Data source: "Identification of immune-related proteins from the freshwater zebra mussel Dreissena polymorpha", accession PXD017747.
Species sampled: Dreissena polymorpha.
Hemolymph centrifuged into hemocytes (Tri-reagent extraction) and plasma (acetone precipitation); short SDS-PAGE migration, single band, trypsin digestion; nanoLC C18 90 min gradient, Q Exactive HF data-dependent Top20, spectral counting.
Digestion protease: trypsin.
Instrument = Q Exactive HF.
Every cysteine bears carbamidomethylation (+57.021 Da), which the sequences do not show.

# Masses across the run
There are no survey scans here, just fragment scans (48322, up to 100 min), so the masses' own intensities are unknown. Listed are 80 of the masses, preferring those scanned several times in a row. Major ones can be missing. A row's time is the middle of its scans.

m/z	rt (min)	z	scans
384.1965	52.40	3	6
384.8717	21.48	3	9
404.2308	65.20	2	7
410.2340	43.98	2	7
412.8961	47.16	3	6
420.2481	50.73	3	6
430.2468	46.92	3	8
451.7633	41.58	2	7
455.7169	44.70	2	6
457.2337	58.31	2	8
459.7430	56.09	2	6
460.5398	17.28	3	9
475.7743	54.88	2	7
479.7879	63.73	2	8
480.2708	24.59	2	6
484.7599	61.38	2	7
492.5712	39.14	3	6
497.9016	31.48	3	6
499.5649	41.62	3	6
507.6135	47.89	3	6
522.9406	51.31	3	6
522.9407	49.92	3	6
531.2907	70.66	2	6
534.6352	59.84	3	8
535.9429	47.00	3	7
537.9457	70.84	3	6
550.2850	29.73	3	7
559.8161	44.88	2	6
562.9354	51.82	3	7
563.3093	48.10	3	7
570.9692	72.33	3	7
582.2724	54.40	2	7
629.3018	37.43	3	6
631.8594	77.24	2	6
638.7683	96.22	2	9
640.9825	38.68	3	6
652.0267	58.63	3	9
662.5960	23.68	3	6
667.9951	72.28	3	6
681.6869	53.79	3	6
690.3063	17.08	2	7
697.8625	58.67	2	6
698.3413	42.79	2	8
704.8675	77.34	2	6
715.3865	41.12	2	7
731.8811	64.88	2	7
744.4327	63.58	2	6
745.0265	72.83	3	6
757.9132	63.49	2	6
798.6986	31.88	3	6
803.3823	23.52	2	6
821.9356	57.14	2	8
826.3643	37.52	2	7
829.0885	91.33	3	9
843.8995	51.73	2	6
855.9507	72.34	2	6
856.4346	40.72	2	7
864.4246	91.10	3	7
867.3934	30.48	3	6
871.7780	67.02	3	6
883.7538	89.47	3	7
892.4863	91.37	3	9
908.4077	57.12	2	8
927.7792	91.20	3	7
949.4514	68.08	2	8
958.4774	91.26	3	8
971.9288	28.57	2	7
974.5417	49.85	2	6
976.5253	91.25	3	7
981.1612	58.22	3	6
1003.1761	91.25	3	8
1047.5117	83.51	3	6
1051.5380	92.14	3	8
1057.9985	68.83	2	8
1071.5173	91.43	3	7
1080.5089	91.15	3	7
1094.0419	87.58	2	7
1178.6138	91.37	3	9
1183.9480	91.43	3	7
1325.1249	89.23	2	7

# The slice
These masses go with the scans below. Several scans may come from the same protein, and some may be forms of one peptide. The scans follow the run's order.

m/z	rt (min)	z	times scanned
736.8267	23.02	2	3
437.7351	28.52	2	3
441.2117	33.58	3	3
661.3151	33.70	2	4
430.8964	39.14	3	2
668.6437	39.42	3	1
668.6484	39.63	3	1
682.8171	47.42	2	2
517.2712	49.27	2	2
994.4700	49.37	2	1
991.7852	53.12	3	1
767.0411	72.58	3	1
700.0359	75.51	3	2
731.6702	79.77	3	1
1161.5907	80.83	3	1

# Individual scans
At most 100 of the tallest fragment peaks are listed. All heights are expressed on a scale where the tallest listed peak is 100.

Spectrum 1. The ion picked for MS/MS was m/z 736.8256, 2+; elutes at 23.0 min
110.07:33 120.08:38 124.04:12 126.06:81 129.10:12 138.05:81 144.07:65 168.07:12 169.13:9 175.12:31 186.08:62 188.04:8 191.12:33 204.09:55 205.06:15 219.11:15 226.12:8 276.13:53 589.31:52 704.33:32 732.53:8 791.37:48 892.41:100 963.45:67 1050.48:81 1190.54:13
Fragment annotation: y1 +R 175.12, y6 589.31, y7 +D 704.33, y8 +S 791.37, y9 +T 892.41, y10 +A 963.45, y11 +S 1050.48, b2 +FA 219.11, b3 +G 276.13, y13-CH4SO 1190.54, a2 191.12, int. GM[Oxidation] 205.06, immonium F 120.08
Peptide: FAGM[Oxidation]SATSDSGAQAR
Assignment confidence: firm, 99%

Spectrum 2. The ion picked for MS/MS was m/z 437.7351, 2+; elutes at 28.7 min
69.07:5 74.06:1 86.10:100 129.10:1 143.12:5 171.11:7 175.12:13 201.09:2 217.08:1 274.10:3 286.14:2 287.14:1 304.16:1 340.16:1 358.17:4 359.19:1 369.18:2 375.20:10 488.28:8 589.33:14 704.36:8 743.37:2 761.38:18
Fragment annotation: y1 +R 175.12, y2 +E 304.16, y3 +A 375.20, y4 +I 488.28, y5 +T 589.33, y6 +D 704.36, y7 +G 761.38, b2 +IG 171.11, b3 +D 286.14, y2-NH3 287.14, y3-NH3 358.17, y7-H2O 743.37, b4-H2O 369.18, a2 143.12, int. AE 201.09, int. DT 217.08, int. GDT 274.10, immonium T 74.06, immonium L/I 86.10
Peptide: IGDTIAER
Assignment confidence: firm, 99%

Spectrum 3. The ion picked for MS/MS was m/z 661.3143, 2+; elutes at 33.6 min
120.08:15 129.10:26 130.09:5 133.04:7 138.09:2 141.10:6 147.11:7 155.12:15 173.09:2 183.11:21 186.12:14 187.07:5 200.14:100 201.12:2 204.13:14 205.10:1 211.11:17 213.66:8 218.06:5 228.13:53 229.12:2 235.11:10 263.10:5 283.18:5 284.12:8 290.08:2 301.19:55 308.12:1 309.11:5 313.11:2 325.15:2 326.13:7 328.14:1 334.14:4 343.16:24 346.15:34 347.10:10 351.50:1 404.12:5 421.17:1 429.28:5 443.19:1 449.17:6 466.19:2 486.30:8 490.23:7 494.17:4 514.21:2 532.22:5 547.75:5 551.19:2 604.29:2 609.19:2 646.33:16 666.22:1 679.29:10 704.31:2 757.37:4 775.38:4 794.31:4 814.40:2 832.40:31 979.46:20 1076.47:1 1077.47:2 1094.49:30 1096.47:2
Fragment annotation: y1 +K 147.11, y2 +G 204.13, y3 +P 301.19, y4 +K 429.28, y5 +G 486.30, y6 +C 646.33, y7 +E 775.38, y8 +G 832.40, y9 +F 979.46, y10 +D 1094.49, y10^2 547.75, y11^2 +L 604.29, b2 +NL 228.13, b3 +D 343.16, b4 +F 490.23, y1-H2O 129.10, y1-NH3 130.09, y2-H2O 186.12, y3-H2O 283.18, y7-H2O 757.37, y10-H2O 1076.47, y10-NH3 1077.47, b2-NH3 211.11, b3-H2O 325.15, b3-NH3 326.13, a2 200.14, int. GE 187.07, int. LD-CO 201.12, int. FG 205.10, int. CG 218.06, int. LD 229.12, int. DF-CO 235.11, int. DF 263.10, int. EC 290.08, int. FGE 334.14, int. CGK 346.15, int. GEC 347.10, int. GECG 404.12, int. DFGE 449.17, int. FGEC 494.17, immonium F 120.08, immonium C(cam) 133.04
Peptide: NLDFGECGKPGK
Assignment confidence: fair, 70%
Lower-ranked matches: NIDFGECGKPGK (speculative, 25%)
I/L variants: identical fragment masses.

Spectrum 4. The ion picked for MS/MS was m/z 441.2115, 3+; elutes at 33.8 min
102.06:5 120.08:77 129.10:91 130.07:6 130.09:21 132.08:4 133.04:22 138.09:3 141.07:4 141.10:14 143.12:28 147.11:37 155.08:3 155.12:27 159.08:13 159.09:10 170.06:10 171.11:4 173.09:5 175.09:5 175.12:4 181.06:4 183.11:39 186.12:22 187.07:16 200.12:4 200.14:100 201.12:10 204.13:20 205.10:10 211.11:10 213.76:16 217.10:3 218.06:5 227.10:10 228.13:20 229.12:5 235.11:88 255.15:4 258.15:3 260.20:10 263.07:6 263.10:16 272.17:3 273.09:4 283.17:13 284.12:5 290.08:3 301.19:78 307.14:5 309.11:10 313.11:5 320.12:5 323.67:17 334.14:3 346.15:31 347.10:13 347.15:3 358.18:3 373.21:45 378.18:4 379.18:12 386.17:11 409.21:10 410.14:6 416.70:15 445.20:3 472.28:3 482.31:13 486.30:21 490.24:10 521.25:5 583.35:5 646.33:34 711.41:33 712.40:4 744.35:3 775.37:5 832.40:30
Fragment annotation: y1 +K 147.11, y2 +G 204.13, y3 +P 301.19, y5 +GK 486.30, y6 +C 646.33, y6^2 323.67, y7 +E 775.37, y8 +G 832.40, y8^2 416.70, b2 +NL 228.13, y1-H2O 129.10, y1-NH3 130.09, y2-H2O 186.12, y3-H2O 283.17, y7-H2O^2 379.18, b2-NH3 211.11, a2 200.14, int. FGE 334.14, int. CGK 346.15, int. GEC 347.10, immonium E 102.06, immonium F 120.08, immonium C(cam) 133.04
Peptide: NLDFGECGKPGK
Assignment confidence: fair, 70%
Lower-ranked matches: NIDFGECGKPGK (speculative, 25%)
I/L variants: identical fragment masses.

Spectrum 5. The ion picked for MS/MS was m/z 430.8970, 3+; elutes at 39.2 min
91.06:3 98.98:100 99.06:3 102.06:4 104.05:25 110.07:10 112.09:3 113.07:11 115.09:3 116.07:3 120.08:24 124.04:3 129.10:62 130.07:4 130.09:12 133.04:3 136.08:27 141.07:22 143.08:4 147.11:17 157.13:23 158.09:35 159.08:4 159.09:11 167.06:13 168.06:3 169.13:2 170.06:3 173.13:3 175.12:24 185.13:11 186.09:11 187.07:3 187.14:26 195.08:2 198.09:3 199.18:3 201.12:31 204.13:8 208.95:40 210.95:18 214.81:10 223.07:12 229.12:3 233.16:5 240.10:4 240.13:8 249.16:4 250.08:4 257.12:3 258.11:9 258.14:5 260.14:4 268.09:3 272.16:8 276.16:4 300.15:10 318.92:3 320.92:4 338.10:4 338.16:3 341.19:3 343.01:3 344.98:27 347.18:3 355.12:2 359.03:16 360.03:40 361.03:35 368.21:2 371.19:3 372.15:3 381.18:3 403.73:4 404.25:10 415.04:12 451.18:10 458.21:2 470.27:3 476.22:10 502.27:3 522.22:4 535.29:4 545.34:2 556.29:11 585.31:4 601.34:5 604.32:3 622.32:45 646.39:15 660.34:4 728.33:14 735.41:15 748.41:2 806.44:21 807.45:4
Fragment annotation: y1 +K 147.11, y2 +E 276.16, y3 +K 404.25, y4 +M 535.29, y5 +S 622.32, y6 +I 735.41, y6^2 368.21, y7 +A 806.44, y7^2 403.73, b2 +NA 186.09, b3 +A 257.12, b4 +D 372.15, y1-H2O 129.10, y1-NH3 130.09, y5-H2O 604.32, b3-NH3 240.10, b4-NH3 355.12, a2 158.09, int. AAD 258.11, int. AIS 272.16, int. ADI 300.15, int. SMK 347.18, int. AADI 371.19, int. SMKE 476.22, immonium E 102.06, immonium M 104.05
Peptide: NAADIAISMKEK
Assignment confidence: firm, 99%

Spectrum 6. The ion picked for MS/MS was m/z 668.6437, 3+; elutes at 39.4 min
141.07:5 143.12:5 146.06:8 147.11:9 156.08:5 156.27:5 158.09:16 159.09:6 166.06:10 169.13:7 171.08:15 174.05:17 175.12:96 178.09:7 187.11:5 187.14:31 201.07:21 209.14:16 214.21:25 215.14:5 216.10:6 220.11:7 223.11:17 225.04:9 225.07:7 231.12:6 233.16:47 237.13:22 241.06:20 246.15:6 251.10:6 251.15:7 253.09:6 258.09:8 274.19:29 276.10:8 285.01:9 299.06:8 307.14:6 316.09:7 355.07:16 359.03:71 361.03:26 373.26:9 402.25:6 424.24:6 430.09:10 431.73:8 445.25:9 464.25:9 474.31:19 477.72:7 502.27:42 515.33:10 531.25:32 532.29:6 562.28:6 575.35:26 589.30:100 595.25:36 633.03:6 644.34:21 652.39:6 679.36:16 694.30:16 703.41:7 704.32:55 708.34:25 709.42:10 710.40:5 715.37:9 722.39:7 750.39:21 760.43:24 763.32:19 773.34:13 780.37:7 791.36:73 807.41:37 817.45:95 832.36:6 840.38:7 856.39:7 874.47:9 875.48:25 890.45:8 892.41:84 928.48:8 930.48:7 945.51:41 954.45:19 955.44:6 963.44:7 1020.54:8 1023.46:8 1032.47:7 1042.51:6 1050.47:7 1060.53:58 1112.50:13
Against scan 1, the neutral mass is about 531.27 Da heavier. Recurring here: that scan's y1, y6, y7, y8, y9, y10 and y11. Moved by the same mass: that scan's b2 to 750.39 (b6 here), b3 to 807.41 (b7 here).
Fragment annotation: y1 +R 175.12, y2 +A 246.15, y4 +AQ 445.25, y5 +G 502.27, y6 +S 589.30, y7 +D 704.32, y8 +S 791.36, y9 +T 892.41, y10 +A 963.44, y11 +S 1050.47, b4 532.29, b5 +F 679.36, b6 +A 750.39, b7 +G 807.41, b8 +M[Oxidation] 954.45, b8^2 477.72, y1-NH3 158.09, y8-H2O 773.34, y11-H2O 1032.47, b8-CH4SO 890.45, b9-H2O 1023.46, a2 233.16, int. SGA 216.10, int. AGM[Oxidation] 276.10
Peptide: FIDRFAGM[Oxidation]SATSDSGAQAR
Assignment confidence: firm, 99%

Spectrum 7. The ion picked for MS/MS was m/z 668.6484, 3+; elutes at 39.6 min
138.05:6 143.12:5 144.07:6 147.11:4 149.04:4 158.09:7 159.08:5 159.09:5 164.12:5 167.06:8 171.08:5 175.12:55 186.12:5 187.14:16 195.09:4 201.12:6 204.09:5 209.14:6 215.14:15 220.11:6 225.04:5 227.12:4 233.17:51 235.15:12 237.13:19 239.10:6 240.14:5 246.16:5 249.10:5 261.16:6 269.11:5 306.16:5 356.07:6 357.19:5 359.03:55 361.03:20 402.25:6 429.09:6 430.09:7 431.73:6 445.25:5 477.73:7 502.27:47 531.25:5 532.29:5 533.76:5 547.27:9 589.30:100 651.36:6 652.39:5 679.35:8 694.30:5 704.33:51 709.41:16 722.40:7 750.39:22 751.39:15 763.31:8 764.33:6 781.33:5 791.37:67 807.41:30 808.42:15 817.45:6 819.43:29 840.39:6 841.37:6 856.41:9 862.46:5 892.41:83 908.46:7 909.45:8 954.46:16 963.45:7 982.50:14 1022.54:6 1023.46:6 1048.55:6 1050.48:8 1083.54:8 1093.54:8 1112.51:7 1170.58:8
The same precursor as scan 6 and at about the same time. Shared peaks include that scan's y4, y5, y6, y7, y8, y9, y10 and y11.
Fragment annotation: y1 +R 175.12, y2 +A 246.16, y4 +AQ 445.25, y5 +G 502.27, y6 +S 589.30, y7 +D 704.33, y8 +S 791.37, y9 +T 892.41, y10 +A 963.45, y11 +S 1050.48, b2 +FI 261.16, b4 +DR 532.29, b5 +F 679.35, b6 +A 750.39, b8 +GM[Oxidation] 954.46, b8^2 477.73, b10 +SA 1112.51, y1-NH3 158.09, y3-NH3 357.19, b9-H2O 1023.46, a2 233.17, a5 651.36, a6 722.40, int. SA 159.08
Peptide: FIDRFAGM[Oxidation]SATSDSGAQAR
Assignment confidence: firm, 99%

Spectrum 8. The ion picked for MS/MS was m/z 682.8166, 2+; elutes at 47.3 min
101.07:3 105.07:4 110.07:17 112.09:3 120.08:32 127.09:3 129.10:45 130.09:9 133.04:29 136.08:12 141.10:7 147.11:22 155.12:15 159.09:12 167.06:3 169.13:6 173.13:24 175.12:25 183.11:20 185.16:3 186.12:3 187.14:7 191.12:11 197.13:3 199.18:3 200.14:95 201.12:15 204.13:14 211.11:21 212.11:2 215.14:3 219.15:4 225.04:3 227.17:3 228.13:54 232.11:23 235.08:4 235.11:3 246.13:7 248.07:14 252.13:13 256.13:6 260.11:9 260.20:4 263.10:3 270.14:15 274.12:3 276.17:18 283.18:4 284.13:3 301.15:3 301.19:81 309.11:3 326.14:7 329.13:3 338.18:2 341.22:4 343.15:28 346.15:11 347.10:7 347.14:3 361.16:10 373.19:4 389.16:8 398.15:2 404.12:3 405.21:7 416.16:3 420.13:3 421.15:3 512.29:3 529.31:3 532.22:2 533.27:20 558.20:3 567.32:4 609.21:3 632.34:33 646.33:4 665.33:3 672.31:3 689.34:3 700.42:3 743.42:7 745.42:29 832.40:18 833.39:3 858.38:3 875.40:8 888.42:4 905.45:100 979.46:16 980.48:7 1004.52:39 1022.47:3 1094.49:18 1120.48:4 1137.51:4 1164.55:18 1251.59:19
Fragment annotation: y1 +K 147.11, y2 +G 204.13, y3 +P 301.19, y5 +GK[Carbamyl] 529.31, y6 +C 689.34, y8 +GE 875.40, y9 +F 1022.47, b2 +NL 228.13, y1-H2O 129.10, y1-NH3 130.09, y2-H2O 186.12, y3-H2O 283.18, y6-NH3 672.31, y8-NH3 858.38, y10-NH3 1120.48, b2-NH3 211.11, b3-NH3 326.14, a2 200.14, int. GEC 347.10, int. GECG 404.12, immonium F 120.08, immonium C(cam) 133.04
Peptide: NLDFGECGK[Carbamyl]PGK
Assignment confidence: fair, 65%
Lower-ranked matches: NIDFGECGK[Carbamyl]PGK (speculative, 25%)
I/L variants: identical fragment masses.

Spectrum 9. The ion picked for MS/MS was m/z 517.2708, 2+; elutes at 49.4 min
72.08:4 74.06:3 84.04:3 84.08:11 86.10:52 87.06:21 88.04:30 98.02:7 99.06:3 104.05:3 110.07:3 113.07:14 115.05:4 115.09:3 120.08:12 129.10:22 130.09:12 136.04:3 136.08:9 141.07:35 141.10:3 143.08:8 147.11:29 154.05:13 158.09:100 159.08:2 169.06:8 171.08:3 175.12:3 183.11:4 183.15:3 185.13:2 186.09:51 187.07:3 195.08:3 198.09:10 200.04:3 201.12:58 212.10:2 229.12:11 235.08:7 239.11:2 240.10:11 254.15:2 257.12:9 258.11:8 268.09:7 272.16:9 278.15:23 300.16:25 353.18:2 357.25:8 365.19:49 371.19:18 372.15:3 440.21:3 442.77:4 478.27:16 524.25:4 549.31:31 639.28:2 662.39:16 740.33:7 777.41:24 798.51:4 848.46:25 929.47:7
Compared with scan 5, the neutral mass is about 257.14 Da lighter. The peaks in common include scan 5's b2, b3, b4 and y1. Moved by the same mass: that scan's y4 to 278.15 (y2 here), y5 to 365.19 (y3 here), y6 to 478.27 (y4 here), y7 to 549.31 (y5 here).
Fragment annotation: y1 +K 147.11, y2 +M 278.15, y3 +S 365.19, y4 +I 478.27, y5 +A 549.31, y6 +I 662.39, y7 +D 777.41, y8 +A 848.46, b2 +NA 186.09, b3 +A 257.12, b4 +D 372.15, y1-H2O 129.10, y1-NH3 130.09, b2-NH3 169.06, b3-H2O 239.11, b3-NH3 240.10, a1 87.06, a2 158.09, int. AA-CO 115.09, int. AA 143.08, int. AD-CO 159.08, int. IS-H2O 183.11, int. IA 185.13, int. AD 187.07, int. IS 201.12, int. DI 229.12, int. AIS-H2O 254.15, int. AAD 258.11, int. AIS 272.16, int. ADI 300.16, int. AADI 371.19, immonium K-NH3 84.08, immonium L/I 86.10, immonium D 88.04, immonium M 104.05
Peptide: NAADIAISMK
Assignment confidence: firm, 99%

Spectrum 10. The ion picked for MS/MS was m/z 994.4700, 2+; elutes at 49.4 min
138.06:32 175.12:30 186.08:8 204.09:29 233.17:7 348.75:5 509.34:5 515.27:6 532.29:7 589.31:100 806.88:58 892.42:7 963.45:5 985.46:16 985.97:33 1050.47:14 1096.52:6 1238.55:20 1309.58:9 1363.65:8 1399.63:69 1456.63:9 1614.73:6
Compared with scan 6, the neutral mass is about 15.98 Da lighter. Recurring here: scan 6's b4, y1, y6, y9, y10 and y11.
Fragment annotation: y1 +R 175.12, y6 589.31, y9 +TSD 892.42, y10 +A 963.45, y11 +S 1050.47, y13 +GM 1238.55, y14 +A 1309.58, y16^2 +RF 806.88, b4 532.29, b10 1096.52, b13 +TSD 1399.63, b16 +SGA 1614.73, b4-NH3 515.27, a2 233.17, p-H2O^2 985.46, p-NH3^2 985.97
Peptide: FIDRFAGMSATSDSGAQAR
Assignment confidence: firm, 99%

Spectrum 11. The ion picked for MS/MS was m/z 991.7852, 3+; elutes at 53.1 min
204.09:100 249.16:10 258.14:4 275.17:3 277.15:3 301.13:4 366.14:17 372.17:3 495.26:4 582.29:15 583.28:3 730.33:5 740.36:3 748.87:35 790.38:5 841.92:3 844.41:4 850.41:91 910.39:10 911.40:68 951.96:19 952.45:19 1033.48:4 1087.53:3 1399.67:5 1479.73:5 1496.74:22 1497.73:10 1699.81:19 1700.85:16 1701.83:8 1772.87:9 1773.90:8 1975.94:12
Fragment annotation: y2 +QK 275.17, y4 +GY 495.26, y5 +S 582.29, y7 +YV 844.41, y10 +GSV 1087.53, y13 +PTN 1399.67, y14 +P 1496.74, y14^2 748.87, b2 +LY 277.15, y2-NH3 258.14, y14-NH3 1479.73, y14-NH3^2 740.36, a2 249.16, oxonium HexNAc 204.09, oxonium HexHexNAc 366.14, Y0 1772.87, Y1 1975.94
Peptide: LYPPTNGSVYVSGYQK carrying about 1200 Da of N-glycan of unsettled composition
Assignment confidence: good, 90%

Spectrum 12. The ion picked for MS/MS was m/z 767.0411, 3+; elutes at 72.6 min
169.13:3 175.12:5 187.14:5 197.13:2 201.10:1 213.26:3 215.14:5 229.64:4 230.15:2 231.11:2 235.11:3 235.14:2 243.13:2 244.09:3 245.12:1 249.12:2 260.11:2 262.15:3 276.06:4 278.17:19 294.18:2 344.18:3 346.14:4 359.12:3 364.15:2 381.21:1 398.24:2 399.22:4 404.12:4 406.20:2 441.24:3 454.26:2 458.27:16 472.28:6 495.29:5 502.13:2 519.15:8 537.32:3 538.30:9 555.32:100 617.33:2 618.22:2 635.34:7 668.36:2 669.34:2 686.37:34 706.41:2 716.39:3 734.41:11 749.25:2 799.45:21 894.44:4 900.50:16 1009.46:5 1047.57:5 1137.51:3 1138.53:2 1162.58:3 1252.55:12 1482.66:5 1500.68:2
Fragment annotation: y1 +R 175.12, y2 +S 262.15, y4 +PV 458.27, y4^2 229.64, y5 +P 555.32, y5^2 278.17, y6 +M 686.37, y7 +L 799.45, y8 +T 900.50, y9 +F 1047.57, y10 +D 1162.58, b2 +KT 230.15, b4 +LE 472.28, b5 +Y 635.34, b6 +V 734.41, b7 +C 894.44, b8 +D 1009.46, b9 +Q 1137.51, b10 +D 1252.55, b12 +FT 1500.68, y2-NH3 245.12, y4-NH3 441.24, y5-H2O 537.32, y5-NH3 538.30, y6-H2O 668.36, y6-NH3 669.34, b4-H2O 454.26, b5-H2O 617.33, b6-H2O 716.39, b12-H2O 1482.66, a6 706.41, int. PV-CO 169.13, int. TL-CO 187.14, int. PV 197.13, int. TL 215.14, int. FT-H2O 231.11, int. LE 243.13, int. DQ 244.09, int. FT 249.12, int. VC 260.11, int. CD 276.06, int. PPV 294.18, int. DFT-H2O 346.14, int. DQD 359.12, int. DFT 364.15, int. PPVS 381.21, int. CDQ 404.12, int. LEY 406.20, int. CDQD 519.15
Peptide: KTLEYVCDQDFTLMPPVSR
Assignment confidence: firm, 99%

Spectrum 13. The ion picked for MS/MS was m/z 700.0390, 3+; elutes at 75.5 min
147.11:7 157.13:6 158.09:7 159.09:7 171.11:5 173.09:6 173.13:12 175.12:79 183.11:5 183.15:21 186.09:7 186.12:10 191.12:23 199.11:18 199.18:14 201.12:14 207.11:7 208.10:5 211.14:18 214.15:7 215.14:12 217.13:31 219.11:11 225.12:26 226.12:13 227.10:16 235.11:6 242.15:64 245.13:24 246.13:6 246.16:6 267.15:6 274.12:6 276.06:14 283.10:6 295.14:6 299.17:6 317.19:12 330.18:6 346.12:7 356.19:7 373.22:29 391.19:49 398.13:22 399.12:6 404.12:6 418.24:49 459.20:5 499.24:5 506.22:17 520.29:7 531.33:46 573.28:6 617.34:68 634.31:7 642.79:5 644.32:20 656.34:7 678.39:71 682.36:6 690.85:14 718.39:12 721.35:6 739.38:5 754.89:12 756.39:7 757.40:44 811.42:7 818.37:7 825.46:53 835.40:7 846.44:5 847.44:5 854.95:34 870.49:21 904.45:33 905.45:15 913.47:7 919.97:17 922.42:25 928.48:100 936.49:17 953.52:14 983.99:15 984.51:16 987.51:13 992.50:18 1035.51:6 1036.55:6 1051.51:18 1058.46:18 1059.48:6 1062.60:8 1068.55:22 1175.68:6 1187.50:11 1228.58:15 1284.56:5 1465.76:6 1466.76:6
Fragment annotation: y1 +R 175.12, y2 +A 246.16, y3 +A 317.19, y4 +T 418.24, y5 +I 531.33, y6 +F 678.39, y7 +F 825.46, b2 +GK 186.12, b6 573.28, b7 +A 644.32, b8 +L 757.40, b9 +L 870.49, y1-NH3 158.09, b5-NH3 499.24, int. GGA 186.09, int. GAL 242.15, int. GGAL 299.17, int. CGGA 346.12, int. DKF 391.19
Peptide: GKLCGGALLCDKFFITAAR
Assignment confidence: firm, 99%

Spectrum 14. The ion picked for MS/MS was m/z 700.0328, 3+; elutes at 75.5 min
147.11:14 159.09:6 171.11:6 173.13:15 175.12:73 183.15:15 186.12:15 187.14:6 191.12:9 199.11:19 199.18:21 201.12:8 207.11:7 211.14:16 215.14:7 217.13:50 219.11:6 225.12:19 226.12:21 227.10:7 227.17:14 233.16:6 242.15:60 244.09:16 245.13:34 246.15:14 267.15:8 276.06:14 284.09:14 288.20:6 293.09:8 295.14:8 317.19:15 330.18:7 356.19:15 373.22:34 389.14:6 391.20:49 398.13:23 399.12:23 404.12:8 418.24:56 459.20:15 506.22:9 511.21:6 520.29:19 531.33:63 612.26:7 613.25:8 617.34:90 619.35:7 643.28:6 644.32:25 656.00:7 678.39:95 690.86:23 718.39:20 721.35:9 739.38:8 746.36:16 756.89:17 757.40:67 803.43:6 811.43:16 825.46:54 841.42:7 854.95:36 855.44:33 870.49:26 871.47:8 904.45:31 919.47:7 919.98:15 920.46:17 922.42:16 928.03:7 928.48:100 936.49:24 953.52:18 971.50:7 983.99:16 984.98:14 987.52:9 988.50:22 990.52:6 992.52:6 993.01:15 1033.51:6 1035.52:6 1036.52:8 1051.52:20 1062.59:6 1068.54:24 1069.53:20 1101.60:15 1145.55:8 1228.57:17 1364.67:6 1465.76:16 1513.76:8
The same precursor as scan 13 and at about the same time. Recurring here: scan 13's b9, y1, y2, y3, y4, y5, y6 and y7.
Fragment annotation: y1 +R 175.12, y2 +A 246.15, y3 +A 317.19, y4 +T 418.24, y5 +I 531.33, y6 +F 678.39, y7 +F 825.46, b2 +GK 186.12, b7 644.32, b8 +L 757.40, b9 +L 870.49, b11 +CD 1145.55, y15-H2O^2 811.43, int. GAL 242.15, int. DKF 391.20
Peptide: GKLCGGALLCDKFFITAAR
Assignment confidence: good, 90%

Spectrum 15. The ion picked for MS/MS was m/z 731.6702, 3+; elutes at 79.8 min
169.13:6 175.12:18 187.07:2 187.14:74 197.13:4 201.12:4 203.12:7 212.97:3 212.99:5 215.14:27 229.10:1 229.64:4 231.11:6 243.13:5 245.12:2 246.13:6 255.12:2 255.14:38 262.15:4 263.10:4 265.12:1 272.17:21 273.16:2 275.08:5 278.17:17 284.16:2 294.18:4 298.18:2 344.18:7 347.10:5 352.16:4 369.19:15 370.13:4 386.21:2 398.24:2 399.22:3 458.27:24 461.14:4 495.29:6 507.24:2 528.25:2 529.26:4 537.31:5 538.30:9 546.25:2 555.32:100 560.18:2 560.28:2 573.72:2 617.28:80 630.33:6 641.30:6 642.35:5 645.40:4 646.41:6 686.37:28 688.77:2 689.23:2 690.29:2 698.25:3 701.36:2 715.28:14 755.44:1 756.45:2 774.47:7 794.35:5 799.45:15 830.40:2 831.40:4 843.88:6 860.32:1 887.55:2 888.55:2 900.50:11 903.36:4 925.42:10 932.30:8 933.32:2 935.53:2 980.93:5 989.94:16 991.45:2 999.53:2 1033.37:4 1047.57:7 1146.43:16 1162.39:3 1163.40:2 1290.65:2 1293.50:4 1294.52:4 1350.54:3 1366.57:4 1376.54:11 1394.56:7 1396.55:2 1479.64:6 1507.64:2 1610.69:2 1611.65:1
Relative to scan 12, this peptide measures about 106.11 Da lighter. Shared peaks include scan 12's y4, y4^2, y5, y5^2, y6, y7, y8 and y9. Moved by the same mass: scan 12's b8 to 903.36 (b7 here), b10 to 1146.43 (b9 here), b12 to 1394.56 (b11 here).
Fragment annotation: y1 +R 175.12, y2 +S 262.15, y4 +PV 458.27, y4^2 229.64, y5 +P 555.32, y5^2 278.17, y6 +M 686.37, y7 +L 799.45, y8 +T 900.50, y9 +F 1047.57, y11 +QD 1290.65, y13^2 +CD[Cation:Na] 794.35, y14^2 +V 843.88, y15^2 +Y 925.42, y15^3 617.28, y16^2 +E 989.94, b2 +TL 215.14, b3 +E 344.18, b4 +Y 507.24, b7 +VCD[Cation:Na] 903.36, b9 +QD 1146.43, b10 +F 1293.50, b11 +T 1394.56, b12 +L 1507.64, y2-NH3 245.12, y5-H2O 537.31, y5-NH3 538.30, y16-H2O^2 980.93, b2-H2O 197.13, b11-H2O 1376.54, a2 187.14, a11 1366.57, a12 1479.64, int. MP 229.10, int. LE 243.13, int. DF 263.10, int. PVS 284.16, int. PPV 294.18, int. YVCD[Cation:Na] 560.18
Peptide: TLEYVCDQDFTLMPPVSR with a sodium ion in place of a proton (+21.982 Da) (unlocalised)
Assignment confidence: good, 90%

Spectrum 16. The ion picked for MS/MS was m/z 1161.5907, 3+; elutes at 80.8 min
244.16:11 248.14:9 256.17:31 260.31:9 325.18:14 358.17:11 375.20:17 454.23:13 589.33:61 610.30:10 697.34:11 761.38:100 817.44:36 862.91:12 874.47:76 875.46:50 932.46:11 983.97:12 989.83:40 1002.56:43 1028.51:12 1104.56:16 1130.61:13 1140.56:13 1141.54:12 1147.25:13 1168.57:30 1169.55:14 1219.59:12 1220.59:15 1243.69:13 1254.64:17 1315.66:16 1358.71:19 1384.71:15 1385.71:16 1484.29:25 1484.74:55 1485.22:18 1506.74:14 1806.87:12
Fragment annotation: y3 +AER 375.20, y5 +TI 589.33, y7 +GD 761.38, y8 +I 874.47, y9 +K 1002.56, y10 +Q 1130.61, y11 +L 1243.69, y12 +D 1358.71, y14^2 +FK 817.44, y3-NH3 358.17, int. PPHEHV 697.34
Peptide: IIASEPPHEHVFFIDDFKDLQKIGDTIAER as its M+2 isotope
Assignment confidence: tentative, 60%
Lower-ranked matches: IIASEPPHEHVFFIDDFKDLQ[Deamidated]KIGDTIAER as its M+1 isotope (speculative, 30%)
Either deamidation, or the instrument picked a heavier isotope.

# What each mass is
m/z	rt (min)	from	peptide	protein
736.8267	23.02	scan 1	FAGM[Oxidation]SATSDSGAQAR	C3/C5 convertase (A0A9D4J5J2)
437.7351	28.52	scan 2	IGDTIAER	C3/C5 convertase (A0A9D4J5J2)
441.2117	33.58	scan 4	NLDFGECGKPGK (I or L uncertain)	C3/C5 convertase (A0A9D4J5J2)
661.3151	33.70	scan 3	NLDFGECGKPGK (I or L uncertain)	C3/C5 convertase (A0A9D4J5J2)
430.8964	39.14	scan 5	NAADIAISMKEK	C3/C5 convertase (A0A9D4J5J2)
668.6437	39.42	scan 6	FIDRFAGM[Oxidation]SATSDSGAQAR	C3/C5 convertase (A0A9D4J5J2)
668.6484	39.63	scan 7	FIDRFAGM[Oxidation]SATSDSGAQAR	C3/C5 convertase (A0A9D4J5J2)
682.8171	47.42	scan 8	NLDFGECGK[Carbamyl]PGK (I or L uncertain)	C3/C5 convertase (A0A9D4J5J2)
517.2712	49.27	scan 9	NAADIAISMK	C3/C5 convertase (A0A9D4J5J2)
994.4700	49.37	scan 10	FIDRFAGMSATSDSGAQAR	C3/C5 convertase (A0A9D4J5J2)
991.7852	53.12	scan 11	LYPPTNGSVYVSGYQK carrying about 1200 Da of N-glycan of unsettled composition	C3/C5 convertase (A0A9D4J5J2)
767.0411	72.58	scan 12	KTLEYVCDQDFTLMPPVSR	C3/C5 convertase (A0A9D4J5J2)
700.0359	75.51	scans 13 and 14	GKLCGGALLCDKFFITAAR	a variant or close relative of C3/C5 convertase (A0A9D4J5J2)
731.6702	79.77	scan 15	TLEYVCDQDFTLMPPVSR with a sodium ion in place of a proton (+21.982 Da); the site is not settled	C3/C5 convertase (A0A9D4J5J2)
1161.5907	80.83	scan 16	IIASEPPHEHVFFIDDFKDLQKIGDTIAER as its M+2 isotope (uncertain)	C3/C5 convertase (A0A9D4J5J2)

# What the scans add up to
- Scans 1, 2, 3, 4, 5, 6, 7, 8, 9, 10, 11, 12, 13, 14, 15 and 16: 11 peptides of C3/C5 convertase (DPMN_149684, A0A9D4J5J2) or of its close relatives.